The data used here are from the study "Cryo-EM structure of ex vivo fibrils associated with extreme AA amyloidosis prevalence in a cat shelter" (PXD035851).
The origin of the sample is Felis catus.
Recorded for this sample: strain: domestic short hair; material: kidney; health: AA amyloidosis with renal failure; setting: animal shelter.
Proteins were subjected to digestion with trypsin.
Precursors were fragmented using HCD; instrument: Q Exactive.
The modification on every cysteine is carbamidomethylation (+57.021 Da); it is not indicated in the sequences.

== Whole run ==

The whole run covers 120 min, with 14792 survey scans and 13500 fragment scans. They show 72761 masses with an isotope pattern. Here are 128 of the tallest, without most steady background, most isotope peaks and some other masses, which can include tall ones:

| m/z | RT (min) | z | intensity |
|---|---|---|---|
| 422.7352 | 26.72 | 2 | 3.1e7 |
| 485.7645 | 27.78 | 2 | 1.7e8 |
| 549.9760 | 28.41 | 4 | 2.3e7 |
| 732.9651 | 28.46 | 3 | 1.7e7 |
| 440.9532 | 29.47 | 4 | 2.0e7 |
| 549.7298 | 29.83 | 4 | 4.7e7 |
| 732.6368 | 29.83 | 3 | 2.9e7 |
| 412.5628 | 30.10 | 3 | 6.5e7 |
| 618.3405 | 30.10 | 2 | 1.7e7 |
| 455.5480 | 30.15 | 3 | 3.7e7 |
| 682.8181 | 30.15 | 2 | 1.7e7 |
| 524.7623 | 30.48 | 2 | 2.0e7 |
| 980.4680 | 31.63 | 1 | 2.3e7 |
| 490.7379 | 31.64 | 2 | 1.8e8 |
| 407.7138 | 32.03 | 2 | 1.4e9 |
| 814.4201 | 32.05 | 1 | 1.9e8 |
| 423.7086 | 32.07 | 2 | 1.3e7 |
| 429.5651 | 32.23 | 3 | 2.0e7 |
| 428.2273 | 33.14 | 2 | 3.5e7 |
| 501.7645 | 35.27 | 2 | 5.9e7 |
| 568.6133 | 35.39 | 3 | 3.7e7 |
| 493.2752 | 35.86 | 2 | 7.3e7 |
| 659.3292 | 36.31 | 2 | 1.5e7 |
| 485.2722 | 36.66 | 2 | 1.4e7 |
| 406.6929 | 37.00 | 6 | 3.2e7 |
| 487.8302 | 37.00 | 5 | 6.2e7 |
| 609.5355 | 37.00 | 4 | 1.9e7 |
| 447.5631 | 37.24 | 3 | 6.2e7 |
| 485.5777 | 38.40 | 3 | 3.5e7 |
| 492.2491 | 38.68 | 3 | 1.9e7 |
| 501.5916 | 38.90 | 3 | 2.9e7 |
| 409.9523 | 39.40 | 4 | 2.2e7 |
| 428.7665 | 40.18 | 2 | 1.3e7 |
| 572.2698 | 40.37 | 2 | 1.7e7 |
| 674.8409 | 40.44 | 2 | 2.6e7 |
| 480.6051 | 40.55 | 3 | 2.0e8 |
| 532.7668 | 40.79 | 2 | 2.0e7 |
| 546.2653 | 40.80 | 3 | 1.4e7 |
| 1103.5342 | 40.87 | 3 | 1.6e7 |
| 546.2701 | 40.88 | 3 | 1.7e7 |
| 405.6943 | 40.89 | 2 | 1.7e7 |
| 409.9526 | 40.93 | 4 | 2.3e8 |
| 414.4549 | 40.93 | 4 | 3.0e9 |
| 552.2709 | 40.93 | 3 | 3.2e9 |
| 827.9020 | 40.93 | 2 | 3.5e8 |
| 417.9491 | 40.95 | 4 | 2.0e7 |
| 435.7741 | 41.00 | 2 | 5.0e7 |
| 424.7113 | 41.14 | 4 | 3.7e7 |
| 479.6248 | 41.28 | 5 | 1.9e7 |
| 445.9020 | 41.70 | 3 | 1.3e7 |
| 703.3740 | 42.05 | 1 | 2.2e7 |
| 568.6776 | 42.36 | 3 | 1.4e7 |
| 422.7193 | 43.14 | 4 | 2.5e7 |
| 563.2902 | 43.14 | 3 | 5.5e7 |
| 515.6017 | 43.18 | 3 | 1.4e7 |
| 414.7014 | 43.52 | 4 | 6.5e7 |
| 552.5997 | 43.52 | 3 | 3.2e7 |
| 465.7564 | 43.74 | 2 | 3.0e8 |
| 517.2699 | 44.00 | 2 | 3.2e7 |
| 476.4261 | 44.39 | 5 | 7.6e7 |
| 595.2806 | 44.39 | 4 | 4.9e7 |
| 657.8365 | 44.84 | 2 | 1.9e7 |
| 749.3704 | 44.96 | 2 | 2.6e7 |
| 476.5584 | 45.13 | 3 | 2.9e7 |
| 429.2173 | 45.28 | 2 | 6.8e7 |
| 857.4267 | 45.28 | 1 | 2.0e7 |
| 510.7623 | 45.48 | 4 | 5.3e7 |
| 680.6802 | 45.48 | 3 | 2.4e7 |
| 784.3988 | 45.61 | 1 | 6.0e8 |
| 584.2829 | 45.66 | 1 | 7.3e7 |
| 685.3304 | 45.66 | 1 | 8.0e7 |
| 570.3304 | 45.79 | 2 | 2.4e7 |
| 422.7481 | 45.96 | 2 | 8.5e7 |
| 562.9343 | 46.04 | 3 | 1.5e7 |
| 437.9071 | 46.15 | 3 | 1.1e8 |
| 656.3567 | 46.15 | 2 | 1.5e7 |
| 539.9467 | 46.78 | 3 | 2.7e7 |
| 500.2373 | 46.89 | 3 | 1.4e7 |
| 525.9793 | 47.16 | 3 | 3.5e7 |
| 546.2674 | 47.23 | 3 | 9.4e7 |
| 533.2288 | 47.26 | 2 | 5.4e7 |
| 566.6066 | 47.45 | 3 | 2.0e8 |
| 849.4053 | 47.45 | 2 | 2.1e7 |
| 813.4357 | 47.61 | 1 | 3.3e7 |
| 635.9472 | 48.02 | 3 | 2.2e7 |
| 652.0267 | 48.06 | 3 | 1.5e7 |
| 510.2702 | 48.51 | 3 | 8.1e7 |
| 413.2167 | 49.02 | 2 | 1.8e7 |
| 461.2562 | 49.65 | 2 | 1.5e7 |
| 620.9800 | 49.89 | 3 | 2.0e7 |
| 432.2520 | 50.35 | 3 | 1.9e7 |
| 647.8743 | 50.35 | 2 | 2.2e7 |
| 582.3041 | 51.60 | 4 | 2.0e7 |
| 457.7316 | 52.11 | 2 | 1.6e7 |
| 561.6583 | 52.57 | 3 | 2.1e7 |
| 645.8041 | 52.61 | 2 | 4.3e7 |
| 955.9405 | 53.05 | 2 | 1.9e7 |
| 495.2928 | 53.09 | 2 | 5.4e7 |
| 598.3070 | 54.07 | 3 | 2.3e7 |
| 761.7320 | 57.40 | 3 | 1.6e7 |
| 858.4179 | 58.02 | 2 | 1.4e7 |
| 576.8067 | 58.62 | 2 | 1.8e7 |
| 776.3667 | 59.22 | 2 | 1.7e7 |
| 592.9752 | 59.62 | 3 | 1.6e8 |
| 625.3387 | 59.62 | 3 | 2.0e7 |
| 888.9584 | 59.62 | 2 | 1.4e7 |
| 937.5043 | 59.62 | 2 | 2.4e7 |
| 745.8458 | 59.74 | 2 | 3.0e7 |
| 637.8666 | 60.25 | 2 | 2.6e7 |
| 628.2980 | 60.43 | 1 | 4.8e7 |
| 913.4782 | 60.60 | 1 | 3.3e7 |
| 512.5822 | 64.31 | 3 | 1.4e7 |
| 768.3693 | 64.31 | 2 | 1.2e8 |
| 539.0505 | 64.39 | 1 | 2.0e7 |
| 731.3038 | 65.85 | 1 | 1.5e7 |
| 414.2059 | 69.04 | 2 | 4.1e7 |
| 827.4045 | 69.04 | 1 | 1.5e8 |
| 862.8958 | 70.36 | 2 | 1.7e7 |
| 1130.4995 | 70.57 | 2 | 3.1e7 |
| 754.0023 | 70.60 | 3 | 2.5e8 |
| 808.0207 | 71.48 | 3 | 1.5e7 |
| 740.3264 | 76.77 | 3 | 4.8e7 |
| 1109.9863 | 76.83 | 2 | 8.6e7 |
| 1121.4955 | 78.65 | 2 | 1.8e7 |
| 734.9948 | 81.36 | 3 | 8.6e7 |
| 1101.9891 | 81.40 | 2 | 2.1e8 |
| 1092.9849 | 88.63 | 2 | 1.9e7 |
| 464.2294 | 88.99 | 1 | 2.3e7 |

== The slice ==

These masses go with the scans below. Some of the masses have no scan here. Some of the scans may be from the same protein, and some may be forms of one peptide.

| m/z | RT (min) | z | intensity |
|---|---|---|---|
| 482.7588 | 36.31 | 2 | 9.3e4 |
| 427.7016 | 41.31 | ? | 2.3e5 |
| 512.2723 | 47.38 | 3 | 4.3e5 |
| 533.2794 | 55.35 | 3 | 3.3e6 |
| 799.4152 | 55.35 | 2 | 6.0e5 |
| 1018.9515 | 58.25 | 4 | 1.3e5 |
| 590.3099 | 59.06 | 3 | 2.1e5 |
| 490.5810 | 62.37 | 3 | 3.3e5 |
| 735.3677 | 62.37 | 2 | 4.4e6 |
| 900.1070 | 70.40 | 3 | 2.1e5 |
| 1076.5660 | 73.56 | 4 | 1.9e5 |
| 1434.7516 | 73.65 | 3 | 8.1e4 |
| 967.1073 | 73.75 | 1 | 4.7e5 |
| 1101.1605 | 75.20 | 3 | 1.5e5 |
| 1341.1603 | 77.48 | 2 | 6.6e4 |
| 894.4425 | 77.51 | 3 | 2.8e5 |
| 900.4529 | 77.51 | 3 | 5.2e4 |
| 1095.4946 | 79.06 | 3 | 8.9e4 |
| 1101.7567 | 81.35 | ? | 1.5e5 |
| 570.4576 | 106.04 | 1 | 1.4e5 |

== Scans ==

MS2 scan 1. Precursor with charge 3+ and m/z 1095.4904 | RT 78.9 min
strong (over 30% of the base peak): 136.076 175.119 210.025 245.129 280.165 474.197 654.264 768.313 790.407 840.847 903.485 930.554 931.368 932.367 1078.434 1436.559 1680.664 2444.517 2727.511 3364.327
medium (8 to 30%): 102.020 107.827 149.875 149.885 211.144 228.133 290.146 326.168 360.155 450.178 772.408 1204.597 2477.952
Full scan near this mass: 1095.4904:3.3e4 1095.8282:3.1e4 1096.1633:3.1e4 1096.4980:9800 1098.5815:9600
Explained peaks: y1 175.119; y2 290.146; y3 450.178; y5 654.264; y6 768.313; y7 931.368; y8 1078.434; y11 1436.559; y13 1680.664; y13++ 840.847; b8 790.407; b9 903.485; b8-H2O 772.408; internal PL 211.144; internal IN 228.133; internal PF 245.129; internal DPL 326.168; internal PFD 360.155; internal PFDN 474.197; imm(Y) 136.076; y7 M+1 932.367
Leading candidate: TAGYGINILGMDPLSTPFDNEFYNGFCDR
Conf.: strong, 90%

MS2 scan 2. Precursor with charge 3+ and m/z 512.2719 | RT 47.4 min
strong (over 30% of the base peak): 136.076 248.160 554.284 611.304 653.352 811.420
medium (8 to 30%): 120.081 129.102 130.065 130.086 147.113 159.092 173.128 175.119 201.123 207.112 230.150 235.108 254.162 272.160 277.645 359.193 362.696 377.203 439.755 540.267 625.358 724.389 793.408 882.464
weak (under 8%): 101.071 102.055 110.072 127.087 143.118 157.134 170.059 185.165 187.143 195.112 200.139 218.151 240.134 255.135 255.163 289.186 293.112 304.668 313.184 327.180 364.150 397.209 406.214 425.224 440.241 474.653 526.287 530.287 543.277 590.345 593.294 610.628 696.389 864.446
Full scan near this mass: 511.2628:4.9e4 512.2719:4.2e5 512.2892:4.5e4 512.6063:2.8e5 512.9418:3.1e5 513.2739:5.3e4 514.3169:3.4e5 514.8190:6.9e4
Explained peaks: y1 147.113; y2 248.160; y3 377.203; y4 540.267; y5 611.304; y8 882.464; b2 254.162; b3 440.241; b4 554.284; b4++ 277.645; b5 653.352; b5++ 327.180; b6 724.389; b6++ 362.696; b7 811.420; b7++ 406.214; y1-H2O 129.102; y1-NH3 130.086; y2-H2O 230.150; y3-H2O 359.193; y5-H2O 593.294; y8-H2O 864.446; b7-H2O 793.408; b7-H2O++ 397.209; a4 526.287; a5 625.358; a6 696.389; internal SL-CO 173.128; internal SL 201.123; internal AY-CO 207.112; internal AY 235.108; internal ASL 272.160; internal YE 293.112; internal AYE 364.150; imm(E) 102.055; imm(Y) 136.076; imm(W) 159.092
Leading candidate: RPWNVASLAYETK
Conf.: very strong, 99%

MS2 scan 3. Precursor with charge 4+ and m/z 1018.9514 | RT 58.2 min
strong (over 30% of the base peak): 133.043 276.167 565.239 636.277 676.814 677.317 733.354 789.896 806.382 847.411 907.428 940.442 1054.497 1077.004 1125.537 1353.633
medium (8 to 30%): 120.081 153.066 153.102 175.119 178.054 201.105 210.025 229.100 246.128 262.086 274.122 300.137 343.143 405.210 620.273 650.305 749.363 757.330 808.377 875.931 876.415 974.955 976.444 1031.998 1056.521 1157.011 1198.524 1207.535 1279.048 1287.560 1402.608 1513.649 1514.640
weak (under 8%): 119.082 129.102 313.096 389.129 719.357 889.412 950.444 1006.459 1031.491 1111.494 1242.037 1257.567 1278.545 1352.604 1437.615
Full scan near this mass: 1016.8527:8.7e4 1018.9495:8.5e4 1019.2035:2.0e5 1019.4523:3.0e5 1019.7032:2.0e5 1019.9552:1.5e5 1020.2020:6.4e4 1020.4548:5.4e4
Explained peaks: y13++ 749.363; b11++ 620.273; b12 1352.604; b12++ 676.814; b13++ 733.354; b14++ 789.896; b15++ 847.411; b16++ 875.931; b17++ 940.442; b19++ 1077.004; b20++ 1157.011; b21++ 1207.535; b22++ 1287.560; y1-H2O 129.102; b21-H2O++ 1198.524; b22-H2O++ 1278.545; b22-NH3++ 1279.048; imm(F) 120.081; imm(C(cam)) 133.043; b12++ M+1 677.317
Leading candidate: KCNPCQHGGTVILLDGECLCTCPM[Oxidation]AFTGIACETRK with an M+2 precursor
Conf.: moderate, 80%
Also possible: KCNPCQHGGTVILLDGECLCTCP[Oxidation]MAFTGIACETRK with an M+2 precursor [very weak, 10%]

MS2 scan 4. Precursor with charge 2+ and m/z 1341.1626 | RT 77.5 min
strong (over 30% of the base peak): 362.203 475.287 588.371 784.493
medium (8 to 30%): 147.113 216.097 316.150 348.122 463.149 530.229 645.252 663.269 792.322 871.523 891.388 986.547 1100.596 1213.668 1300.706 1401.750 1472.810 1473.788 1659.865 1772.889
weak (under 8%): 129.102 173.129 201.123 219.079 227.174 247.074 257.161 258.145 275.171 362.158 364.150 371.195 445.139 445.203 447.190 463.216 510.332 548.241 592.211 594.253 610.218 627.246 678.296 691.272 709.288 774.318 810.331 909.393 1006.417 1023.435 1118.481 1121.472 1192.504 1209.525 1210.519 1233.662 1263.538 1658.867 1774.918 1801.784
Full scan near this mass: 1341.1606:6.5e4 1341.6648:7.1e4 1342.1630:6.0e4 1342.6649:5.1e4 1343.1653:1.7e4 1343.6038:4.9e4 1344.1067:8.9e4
Explained peaks: y1 147.113; y2 275.171; y3 362.203; y4 475.287; y5 588.371; y7 784.493; y8 871.523; y9 986.547; y10 1100.596; y11 1213.668; y12 1300.706; y13 1401.750; y14 1472.810; y15 1658.867; y16 1772.889; b2 201.123; b3 316.150; b4 447.190; b5 548.241; b6 663.269; b7 810.331; b8 909.393; b9 1023.435; b10 1209.525; y1-H2O 129.102; y2-H2O 257.161; y2-NH3 258.145; b5-H2O 530.229; b6-H2O 645.252; b7-H2O 792.322; b8-H2O 891.388; b9-NH3 1006.417; b10-NH3 1192.504; b11-NH3 1263.538; a2 173.129; internal SQ 216.097; internal DM-CO 219.079; internal LI 227.174; internal DM 247.074; internal DMT 348.122; internal TDF 364.150; internal DMTD 463.149; internal TDFV 463.216; internal PVLIS 510.332; b10 M+1 1210.519
Leading candidate: TVDMTDFVNWATSLNDSPVLISQK
Conf.: very strong, 99%

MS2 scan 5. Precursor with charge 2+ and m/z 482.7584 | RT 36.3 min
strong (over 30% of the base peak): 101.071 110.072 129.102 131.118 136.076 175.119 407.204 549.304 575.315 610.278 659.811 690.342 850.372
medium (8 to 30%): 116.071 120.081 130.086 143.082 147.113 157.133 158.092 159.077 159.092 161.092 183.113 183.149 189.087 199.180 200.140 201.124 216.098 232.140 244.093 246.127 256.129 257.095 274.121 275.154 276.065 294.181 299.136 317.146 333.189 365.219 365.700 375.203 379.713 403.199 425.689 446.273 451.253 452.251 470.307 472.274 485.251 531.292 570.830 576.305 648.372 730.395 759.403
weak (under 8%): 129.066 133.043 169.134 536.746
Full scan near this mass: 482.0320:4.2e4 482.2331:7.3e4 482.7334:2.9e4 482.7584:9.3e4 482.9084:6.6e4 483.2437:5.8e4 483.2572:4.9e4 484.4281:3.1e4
Explained peaks: y1 147.113; y2 294.181; y3 365.219; y4 452.251; y5 549.304; y5++ 275.154; y6 648.372; b2 189.087; b3 317.146; y1-H2O 129.102; y1-NH3 130.086; y5-H2O 531.292; y7-NH3 759.403; y7-H2O++ 379.713; b3-H2O 299.136; a2 161.092; internal PSA 256.129; internal PSAF 403.199; imm(Q) 101.071; imm(F) 120.081
Leading candidate: TSQVPSAFK
Conf.: very strong, 99%

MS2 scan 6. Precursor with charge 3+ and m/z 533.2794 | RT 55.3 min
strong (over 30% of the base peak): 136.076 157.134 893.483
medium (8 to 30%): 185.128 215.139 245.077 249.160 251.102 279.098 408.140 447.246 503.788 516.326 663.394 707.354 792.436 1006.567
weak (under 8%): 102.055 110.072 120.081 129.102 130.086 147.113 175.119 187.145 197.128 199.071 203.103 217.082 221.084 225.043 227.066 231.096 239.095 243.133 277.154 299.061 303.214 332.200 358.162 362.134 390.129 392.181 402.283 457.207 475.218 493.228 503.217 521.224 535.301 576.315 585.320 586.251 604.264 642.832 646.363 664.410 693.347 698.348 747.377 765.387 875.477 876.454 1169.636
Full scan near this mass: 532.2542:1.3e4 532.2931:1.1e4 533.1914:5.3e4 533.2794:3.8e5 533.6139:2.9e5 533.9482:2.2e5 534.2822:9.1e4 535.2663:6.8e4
Explained peaks: y1 147.113; y2 303.214; y3 402.283; y4 516.326; y5 663.394; y5++ 332.200; y6 792.436; y7 893.483; y7++ 447.246; y8 1006.567; y8++ 503.788; y9 1169.636; y9++ 585.320; y10++ 642.832; y11++ 707.354; b2 185.128; y1-H2O 129.102; y1-NH3 130.086; y5-NH3 646.363; y7-H2O 875.477; y7-NH3 876.454; y9-H2O++ 576.315; y11-H2O++ 698.348; a2 157.134; internal IT-CO 187.145; internal IT-H2O 197.128; internal TE-CO 203.103; internal IT 215.139; internal ED-CO 217.082; internal ED-H2O 227.066; internal TE 231.096; internal LE 243.133; internal ED 245.077; internal YI-CO 249.160; internal DY-CO 251.102; internal YI 277.154; internal DY 279.098; internal LED 358.162; internal EDY-H2O 390.129; internal DYI 392.181; internal EDY 408.140; internal DYIT 493.228; internal LEDY 521.224; imm(E) 102.055; imm(F) 120.081; imm(Y) 136.076
Leading candidate: ALEDYITEFNVRK
Conf.: very strong, 99%

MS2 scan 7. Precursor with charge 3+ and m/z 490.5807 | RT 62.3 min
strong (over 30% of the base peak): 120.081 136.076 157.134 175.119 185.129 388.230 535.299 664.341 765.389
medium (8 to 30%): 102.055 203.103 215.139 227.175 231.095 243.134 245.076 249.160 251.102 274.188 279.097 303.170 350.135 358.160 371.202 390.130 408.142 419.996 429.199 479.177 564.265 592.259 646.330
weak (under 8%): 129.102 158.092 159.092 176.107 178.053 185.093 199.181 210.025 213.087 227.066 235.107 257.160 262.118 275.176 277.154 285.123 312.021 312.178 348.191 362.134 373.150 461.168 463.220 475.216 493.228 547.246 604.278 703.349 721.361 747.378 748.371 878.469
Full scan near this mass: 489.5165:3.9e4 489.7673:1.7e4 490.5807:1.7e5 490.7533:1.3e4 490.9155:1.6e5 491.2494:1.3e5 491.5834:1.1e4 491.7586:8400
Compared with scan 6, this peptide measures about 128.10 Da lighter. The peaks in common include scan 6's b2. Shifted by that mass: scan 6's y2 to 175.119 (y1 here), y3 to 274.188 (y2 here), y4 to 388.230 (y3 here), y5 to 535.299 (y4 here), y6 to 664.341 (y5 here).
Explained peaks: y1 175.119; y2 274.188; y3 388.230; y4 535.299; y5 664.341; y6 765.389; y7 878.469; b2 185.129; b4 429.199; b5 592.259; y1-NH3 158.092; y2-NH3 257.160; y3-NH3 371.202; y5-H2O 646.330; y6-H2O 747.378; a2 157.134; a5 564.265; internal IT 215.139; internal ED-H2O 227.066; internal LE 243.134; internal ED 245.076; internal YI-CO 249.160; internal DY-CO 251.102; internal FN 262.118; internal YI 277.154; internal DY 279.097; internal LED 358.160; internal EDY-H2O 390.130; internal EDY 408.142; internal DYIT 493.228; imm(E) 102.055; imm(F) 120.081; imm(Y) 136.076
Leading candidate: ALEDYITEFNVR
Conf.: very strong, 99%

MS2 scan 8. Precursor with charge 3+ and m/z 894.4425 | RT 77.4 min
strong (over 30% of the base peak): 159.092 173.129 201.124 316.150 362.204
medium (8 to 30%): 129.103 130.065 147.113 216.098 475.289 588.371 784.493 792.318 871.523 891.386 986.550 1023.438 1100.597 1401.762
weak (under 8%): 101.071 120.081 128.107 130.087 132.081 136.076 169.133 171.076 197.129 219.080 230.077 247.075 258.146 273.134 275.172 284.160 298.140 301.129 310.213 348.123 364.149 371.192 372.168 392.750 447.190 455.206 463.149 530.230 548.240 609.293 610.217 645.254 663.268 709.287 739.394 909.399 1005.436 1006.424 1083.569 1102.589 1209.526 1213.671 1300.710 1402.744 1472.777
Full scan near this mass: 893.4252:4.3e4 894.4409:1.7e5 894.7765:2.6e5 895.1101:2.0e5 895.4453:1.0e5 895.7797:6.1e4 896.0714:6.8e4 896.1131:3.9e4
Same neutral mass as scan 4, in a different charge state and at about the same time. Recurring here: that scan's y5, y7, y8, y9, y10, y11, y12 and y13.
Explained peaks: y1 147.113; y2 275.172; y3 362.204; y4 475.289; y5 588.371; y7 784.493; y7++ 392.750; y8 871.523; y9 986.550; y10 1100.597; y11 1213.671; y12 1300.710; y13 1401.762; y14 1472.777; b2 201.124; b3 316.150; b4 447.190; b5 548.240; b6 663.268; b8 909.399; b9 1023.438; b10 1209.526; y1-H2O 129.103; y1-NH3 130.087; y2-NH3 258.146; y10-NH3 1083.569; b3-H2O 298.140; b5-H2O 530.230; b6-H2O 645.254; b7-H2O 792.318; b8-H2O 891.386; b9-H2O 1005.436; b9-NH3 1006.424; a2 173.129; internal PV-CO 169.133; internal PV 197.129; internal SQ 216.098; internal DM-CO 219.080; internal ND 230.077; internal DM 247.075; internal NW-CO 273.134; internal SPV 284.160; internal NW 301.129; internal PVL 310.213; internal DMT 348.123; internal TDF 364.149; internal NWA 372.168; internal DMTD 463.149; imm(Q) 101.071; imm(F) 120.081; imm(W) 159.092
Leading candidate: TVDMTDFVNWATSLNDSPVLISQK
Conf.: very strong, 99%

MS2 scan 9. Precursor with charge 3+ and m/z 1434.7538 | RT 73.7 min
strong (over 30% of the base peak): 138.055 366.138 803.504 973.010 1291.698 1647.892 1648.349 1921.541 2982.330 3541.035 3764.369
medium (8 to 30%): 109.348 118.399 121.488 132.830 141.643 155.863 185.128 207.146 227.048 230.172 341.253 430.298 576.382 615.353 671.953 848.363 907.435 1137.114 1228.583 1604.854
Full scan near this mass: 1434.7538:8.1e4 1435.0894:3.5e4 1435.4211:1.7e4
Explained peaks: y4 430.298; y7 803.504; y20++ 1137.114; y23++ 1291.698; y28++ 1604.854; y29++ 1648.349; b2 185.128; b9 907.435; b6-H2O 615.353
Leading candidate: LALYTACGGVSPQQCLPVLLDVGTNN[Deamidated]EELLRDPLYIGLK with an M+1 precursor
Conf.: very weak, 30%
Also possible: LALYTACGGVSPQQCLPVLLDVGTN[Deamidated]NEELLRDPLYIGLK with an M+1 precursor [very weak, 25%]; other [weak, 45%]

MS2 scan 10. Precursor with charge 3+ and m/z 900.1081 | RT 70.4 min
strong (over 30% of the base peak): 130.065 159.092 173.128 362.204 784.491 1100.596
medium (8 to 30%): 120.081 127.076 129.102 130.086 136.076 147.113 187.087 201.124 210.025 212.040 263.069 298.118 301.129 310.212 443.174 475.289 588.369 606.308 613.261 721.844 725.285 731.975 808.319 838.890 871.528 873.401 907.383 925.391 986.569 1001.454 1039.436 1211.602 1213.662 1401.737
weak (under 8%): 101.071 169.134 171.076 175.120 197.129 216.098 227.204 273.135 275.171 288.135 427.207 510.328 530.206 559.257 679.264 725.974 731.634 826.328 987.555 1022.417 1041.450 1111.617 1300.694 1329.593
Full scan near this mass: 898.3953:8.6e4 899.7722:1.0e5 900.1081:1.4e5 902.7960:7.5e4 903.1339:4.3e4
Explained peaks: y1 147.113; y2 275.171; y3 362.204; y4 475.289; y5 588.369; y7 784.491; y8 871.528; y9 986.569; y10 1100.596; y11 1213.662; y12 1300.694; y13 1401.737; b2 201.124; b6 679.264; b7 826.328; b8 925.391; b9 1039.436; y1-H2O 129.102; y1-NH3 130.086; b7-H2O 808.319; b8-H2O 907.383; b9-NH3 1022.417; a2 173.128; internal PV-CO 169.134; internal PV 197.129; internal SQ 216.098; internal DM[Oxidation] 263.069; internal NW-CO 273.135; internal NW 301.129; internal PVL 310.212; internal PVLIS 510.328; imm(Q) 101.071; imm(F) 120.081; imm(W) 159.092
Leading candidate: TVDM[Oxidation]TDFVNWATSLNDSPVLISQK with an M+1 precursor
Conf.: very strong, 99%

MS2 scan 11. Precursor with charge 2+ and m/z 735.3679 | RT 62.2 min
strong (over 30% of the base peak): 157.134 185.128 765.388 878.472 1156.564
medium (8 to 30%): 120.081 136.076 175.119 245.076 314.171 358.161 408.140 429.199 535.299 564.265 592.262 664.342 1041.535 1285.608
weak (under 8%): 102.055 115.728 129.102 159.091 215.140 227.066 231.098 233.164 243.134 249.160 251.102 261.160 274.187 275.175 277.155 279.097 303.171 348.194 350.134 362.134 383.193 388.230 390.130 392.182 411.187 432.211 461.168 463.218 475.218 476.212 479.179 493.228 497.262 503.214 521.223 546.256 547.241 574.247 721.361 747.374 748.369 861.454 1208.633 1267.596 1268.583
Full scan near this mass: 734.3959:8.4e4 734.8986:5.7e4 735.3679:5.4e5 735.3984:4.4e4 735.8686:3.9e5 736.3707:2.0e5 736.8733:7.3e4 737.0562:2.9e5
Same neutral mass as scan 7, in a different charge state and at about the same time. Shared peaks include that scan's b5, y1, y2, y3, y4, y5, y6 and y7.
Explained peaks: y1 175.119; y2 274.187; y3 388.230; y4 535.299; y5 664.342; y6 765.388; y7 878.472; y8 1041.535; y9 1156.564; y10 1285.608; b2 185.128; b3 314.171; b4 429.199; b5 592.262; y6-H2O 747.374; y6-NH3 748.369; y7-NH3 861.454; y10-H2O 1267.596; y10-NH3 1268.583; b4-H2O 411.187; b5-H2O 574.247; a2 157.134; a5 564.265; internal IT 215.140; internal ED-H2O 227.066; internal TE 231.098; internal LE 243.134; internal ED 245.076; internal YI-CO 249.160; internal DY-CO 251.102; internal YI 277.155; internal DY 279.097; internal LED 358.161; internal EDY-H2O 390.130; internal DYI 392.182; internal EDY 408.140; internal DYIT 493.228; internal LEDY 521.223; imm(E) 102.055; imm(F) 120.081; imm(Y) 136.076
Leading candidate: ALEDYITEFNVR
Conf.: very strong, 99%

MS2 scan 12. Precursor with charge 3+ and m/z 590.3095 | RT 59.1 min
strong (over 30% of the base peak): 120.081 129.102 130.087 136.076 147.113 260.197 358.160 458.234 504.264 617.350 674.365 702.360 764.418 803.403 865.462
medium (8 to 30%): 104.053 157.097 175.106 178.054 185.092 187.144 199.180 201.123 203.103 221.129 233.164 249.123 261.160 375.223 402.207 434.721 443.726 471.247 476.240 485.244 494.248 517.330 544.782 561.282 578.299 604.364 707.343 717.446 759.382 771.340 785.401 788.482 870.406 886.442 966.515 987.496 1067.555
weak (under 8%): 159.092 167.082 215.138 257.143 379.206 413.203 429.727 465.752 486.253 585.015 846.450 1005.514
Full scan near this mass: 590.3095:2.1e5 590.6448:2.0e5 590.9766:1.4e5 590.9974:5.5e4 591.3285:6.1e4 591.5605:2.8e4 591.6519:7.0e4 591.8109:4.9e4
Explained peaks: y1 147.113; y2 260.197; y3 375.223; y4 504.264; y5 617.350; y6 764.418; y7 865.462; y8 966.515; y9 1067.555; b4 458.234; b6 702.360; b7 803.403; b7++ 402.207; b9 1005.514; y1-H2O 129.102; y1-NH3 130.087; y4-H2O 486.253; b7-H2O 785.401; b8-H2O 886.442; b8-H2O++ 443.726; b9-H2O 987.496; b9-H2O++ 494.248; a6 674.365; internal TT-CO 175.106; internal TT-H2O 185.092; internal LT-CO 187.144; internal TT 203.103; internal LT 215.138; internal TF-CO 221.129; internal FL-CO 233.164; internal TF 249.123; internal FL 261.160; internal LED 358.160; internal LEDI 471.247; imm(M) 104.053; imm(F) 120.081
Leading candidate: SRDVMLTTTFLEDIK
Conf.: very strong, 99%

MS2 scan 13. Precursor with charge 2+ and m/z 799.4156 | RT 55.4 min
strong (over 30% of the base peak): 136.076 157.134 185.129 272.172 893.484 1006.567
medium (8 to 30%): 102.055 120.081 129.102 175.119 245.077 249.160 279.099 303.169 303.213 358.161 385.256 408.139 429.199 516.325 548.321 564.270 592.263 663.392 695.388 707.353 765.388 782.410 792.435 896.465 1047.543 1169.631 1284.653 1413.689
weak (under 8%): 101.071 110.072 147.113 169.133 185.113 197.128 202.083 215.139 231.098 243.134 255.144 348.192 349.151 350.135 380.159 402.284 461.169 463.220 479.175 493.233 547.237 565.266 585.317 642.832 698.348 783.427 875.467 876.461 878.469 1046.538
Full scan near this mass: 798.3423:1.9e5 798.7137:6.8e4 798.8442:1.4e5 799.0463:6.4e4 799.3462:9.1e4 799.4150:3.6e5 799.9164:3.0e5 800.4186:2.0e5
The same neutral mass as scan 6, at another charge and at about the same time. The peaks in common include that scan's y5, y6, y7, y8, y9, y9++, y10++ and y11++.
Explained peaks: y1 147.113; y2 303.213; y3 402.284; y4 516.325; y5 663.392; y6 792.435; y7 893.484; y8 1006.567; y9 1169.631; y9++ 585.317; y10 1284.653; y10++ 642.832; y11 1413.689; y11++ 707.353; b2 185.129; b4 429.199; b5 592.263; y1-H2O 129.102; y3-NH3 385.256; y7-H2O 875.467; y7-NH3 876.461; y11-H2O++ 698.348; a2 157.134; internal IT-H2O 197.128; internal IT 215.139; internal TE 231.098; internal LE 243.134; internal ED 245.077; internal DY 279.099; internal LED 358.161; internal EDY 408.139; imm(E) 102.055; imm(F) 120.081; imm(Y) 136.076
Leading candidate: ALEDYITEFNVRK
Conf.: very strong, 99%

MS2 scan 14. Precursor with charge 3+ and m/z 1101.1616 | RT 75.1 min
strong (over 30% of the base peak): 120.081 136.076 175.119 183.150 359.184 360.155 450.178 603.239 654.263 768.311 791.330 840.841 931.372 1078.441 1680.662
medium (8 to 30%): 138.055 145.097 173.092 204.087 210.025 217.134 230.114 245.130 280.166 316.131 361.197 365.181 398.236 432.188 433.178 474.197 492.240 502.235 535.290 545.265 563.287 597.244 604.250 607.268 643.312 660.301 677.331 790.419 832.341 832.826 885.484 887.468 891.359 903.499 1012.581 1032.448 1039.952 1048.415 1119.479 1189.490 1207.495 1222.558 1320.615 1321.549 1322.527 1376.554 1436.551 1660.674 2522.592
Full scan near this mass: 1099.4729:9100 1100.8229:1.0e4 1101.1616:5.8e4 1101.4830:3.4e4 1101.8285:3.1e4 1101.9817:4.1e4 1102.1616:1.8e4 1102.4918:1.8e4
Explained peaks: y1 175.119; y3 450.178; y4 597.244; y5 654.263; y6 768.311; y7 931.372; y8 1078.441; y9 1207.495; y9++ 604.250; y10 1321.549; y11 1436.551; y13 1680.662; y13++ 840.841; y14++ 891.359; y17++ 1039.952; b2 173.092; b3 230.114; b6 563.287; b7 677.331; b8 790.419; b9 903.499; b12 1222.558; y9-H2O 1189.490; y13-NH3++ 832.341; b5-H2O 432.188; b6-H2O 545.265; b7-NH3 660.301; b9-H2O 885.484; a2 145.097; a6 535.290; internal PF-CO 217.134; internal PF 245.130; internal PFD 360.155; internal LGM[Oxidation]D 433.178; internal PFDN 474.197; internal PFDNE 603.239; imm(F) 120.081; imm(Y) 136.076
Leading candidate: TAGYGINILGM[Oxidation]DPLSTPFDNEFYNGFCDR with an M+1 precursor
Conf.: very strong, 98%

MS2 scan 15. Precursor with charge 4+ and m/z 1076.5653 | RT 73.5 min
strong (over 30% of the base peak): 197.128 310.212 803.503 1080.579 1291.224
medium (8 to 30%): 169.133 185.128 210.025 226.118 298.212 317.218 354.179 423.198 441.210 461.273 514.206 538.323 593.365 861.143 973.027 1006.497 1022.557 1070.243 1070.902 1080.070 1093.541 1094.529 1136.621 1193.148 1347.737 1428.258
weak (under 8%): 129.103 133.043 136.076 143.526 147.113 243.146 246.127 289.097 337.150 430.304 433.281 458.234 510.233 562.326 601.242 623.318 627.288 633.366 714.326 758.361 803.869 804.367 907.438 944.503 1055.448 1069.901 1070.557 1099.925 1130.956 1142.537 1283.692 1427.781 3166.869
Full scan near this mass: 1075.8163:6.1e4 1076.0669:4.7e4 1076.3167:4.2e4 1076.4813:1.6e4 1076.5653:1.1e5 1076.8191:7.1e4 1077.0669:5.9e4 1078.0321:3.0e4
Explained peaks: y1 147.113; y3 317.218; y4 430.304; y5 593.365; y7 803.503; y16++ 944.503; y17++ 973.027; y18++ 1022.557; y19++ 1080.070; y20++ 1136.621; y21++ 1193.148; y23++ 1291.224; y23+++ 861.143; y24++ 1347.737; y25++ 1427.781; y28+++ 1069.901; b2 185.128; b3 298.212; b4 461.273; b5 562.326; b6 633.366; b9 907.438; b10 1006.497; b11 1093.541; y1-H2O 129.103; a4 433.281; internal PV-CO 169.133; internal PV 197.128; internal PQ 226.118; internal QC 289.097; internal LPV 310.212; internal PQQ 354.179; internal SPQQ 441.210; internal PQQC 514.206; internal PVLLD 538.323; internal PQQCL 627.288; imm(C(cam)) 133.043; imm(Y) 136.076; y28+++ M+1 1070.243; y19++ M+1 1080.579
Leading candidate: LALYTACGGVSPQQCLPVLLDVGTNNEELLRDPLYIGLK with an M+3 precursor
Conf.: strong, 90%
Also possible: LALYTACGGVSPQ[Deamidated]QCLPVLLDVGTNNEELLRDPLYIGLK with an M+2 precursor [very weak, 5%]

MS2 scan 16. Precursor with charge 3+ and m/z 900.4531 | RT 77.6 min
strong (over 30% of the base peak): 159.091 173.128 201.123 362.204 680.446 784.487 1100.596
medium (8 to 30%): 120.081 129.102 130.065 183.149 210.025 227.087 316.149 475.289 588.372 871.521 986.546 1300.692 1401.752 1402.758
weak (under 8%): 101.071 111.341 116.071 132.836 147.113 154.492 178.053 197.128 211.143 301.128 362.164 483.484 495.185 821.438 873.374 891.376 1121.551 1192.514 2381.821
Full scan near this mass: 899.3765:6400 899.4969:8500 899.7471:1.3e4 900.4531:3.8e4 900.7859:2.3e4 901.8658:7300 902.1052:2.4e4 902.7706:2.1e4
Explained peaks: y1 147.113; y3 362.204; y4 475.289; y5 588.372; y7 784.487; y8 871.521; y9 986.546; y10 1100.596; y12 1300.692; y13 1401.752; b2 201.123; b3 316.149; y1-H2O 129.102; y15-NH3++ 821.438; a2 173.128; internal PV 197.128; internal NW 301.128; imm(Q) 101.071; imm(F) 120.081; imm(W) 159.091; y13 M+1 1402.758
Leading candidate: TVDM[Oxidation]TDFVNWATSLNDSPVLISQK with an M+2 precursor
Conf.: moderate, 80%
Also possible: TVDM[Oxidation]TDFVN[Deamidated]WATSLNDSPVLISQK with an M+1 precursor [very weak, 5%]; other [very weak, 15%]

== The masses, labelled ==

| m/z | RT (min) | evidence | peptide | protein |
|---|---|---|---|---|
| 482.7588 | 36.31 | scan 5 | TSQVPSAFK | Complement component C9 (A0ABI8A5A3) |
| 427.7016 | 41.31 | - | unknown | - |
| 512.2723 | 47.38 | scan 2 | RPWNVASLAYETK | Complement component C9 (A0ABI8A5A3) |
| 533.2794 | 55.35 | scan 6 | ALEDYITEFNVRK | Complement component C9 (A0ABI8A5A3) |
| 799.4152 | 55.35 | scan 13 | ALEDYITEFNVRK | Complement component C9 (A0ABI8A5A3) |
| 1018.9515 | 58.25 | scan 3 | KCNPCQHGGTVILLDGECLCTCPM[Oxidation]AFTGIACETRK with an M+2 precursor (site uncertain) | Complement component C9 (A0ABI8A5A3) |
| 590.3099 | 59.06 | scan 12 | SRDVMLTTTFLEDIK | Complement component C9 (A0ABI8A5A3) |
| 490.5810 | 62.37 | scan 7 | ALEDYITEFNVR | Complement component C9 (A0ABI8A5A3) |
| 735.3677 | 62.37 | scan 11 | ALEDYITEFNVR | Complement component C9 (A0ABI8A5A3) |
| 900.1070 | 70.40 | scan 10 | TVDM[Oxidation]TDFVNWATSLNDSPVLISQK with an M+1 precursor | Complement component C9 (A0ABI8A5A3) |
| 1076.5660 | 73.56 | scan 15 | LALYTACGGVSPQQCLPVLLDVGTNNEELLRDPLYIGLK with an M+3 precursor | ME3 |
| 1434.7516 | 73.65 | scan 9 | LALYTACGGVSPQQCLPVLLDVGTNN[Deamidated]EELLRDPLYIGLK with an M+1 precursor (only a guess) | ME3, if the peptide is right |
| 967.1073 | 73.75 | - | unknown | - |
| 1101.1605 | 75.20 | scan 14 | TAGYGINILGM[Oxidation]DPLSTPFDNEFYNGFCDR with an M+1 precursor | Complement component C9 (A0ABI8A5A3) |
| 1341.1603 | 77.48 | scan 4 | TVDMTDFVNWATSLNDSPVLISQK | Complement component C9 (A0ABI8A5A3) |
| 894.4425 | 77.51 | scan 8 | TVDMTDFVNWATSLNDSPVLISQK | Complement component C9 (A0ABI8A5A3) |
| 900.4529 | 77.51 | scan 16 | TVDM[Oxidation]TDFVNWATSLNDSPVLISQK with an M+2 precursor (uncertain) | Complement component C9 (A0ABI8A5A3) |
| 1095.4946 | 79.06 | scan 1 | TAGYGINILGMDPLSTPFDNEFYNGFCDR | Complement component C9 (A0ABI8A5A3) |
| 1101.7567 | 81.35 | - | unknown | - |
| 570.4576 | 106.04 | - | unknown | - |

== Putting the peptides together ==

- Scans 1, 2, 3, 4, 5, 6, 7, 8, 10, 11, 12, 13, 14 and 16: 8 peptides of Complement component C9 (C9, A0ABI8A5A3). These scans cover residues 155-183, 195-207, 315-329, 454-477, 502-548 and 552-560 of its 562 residues.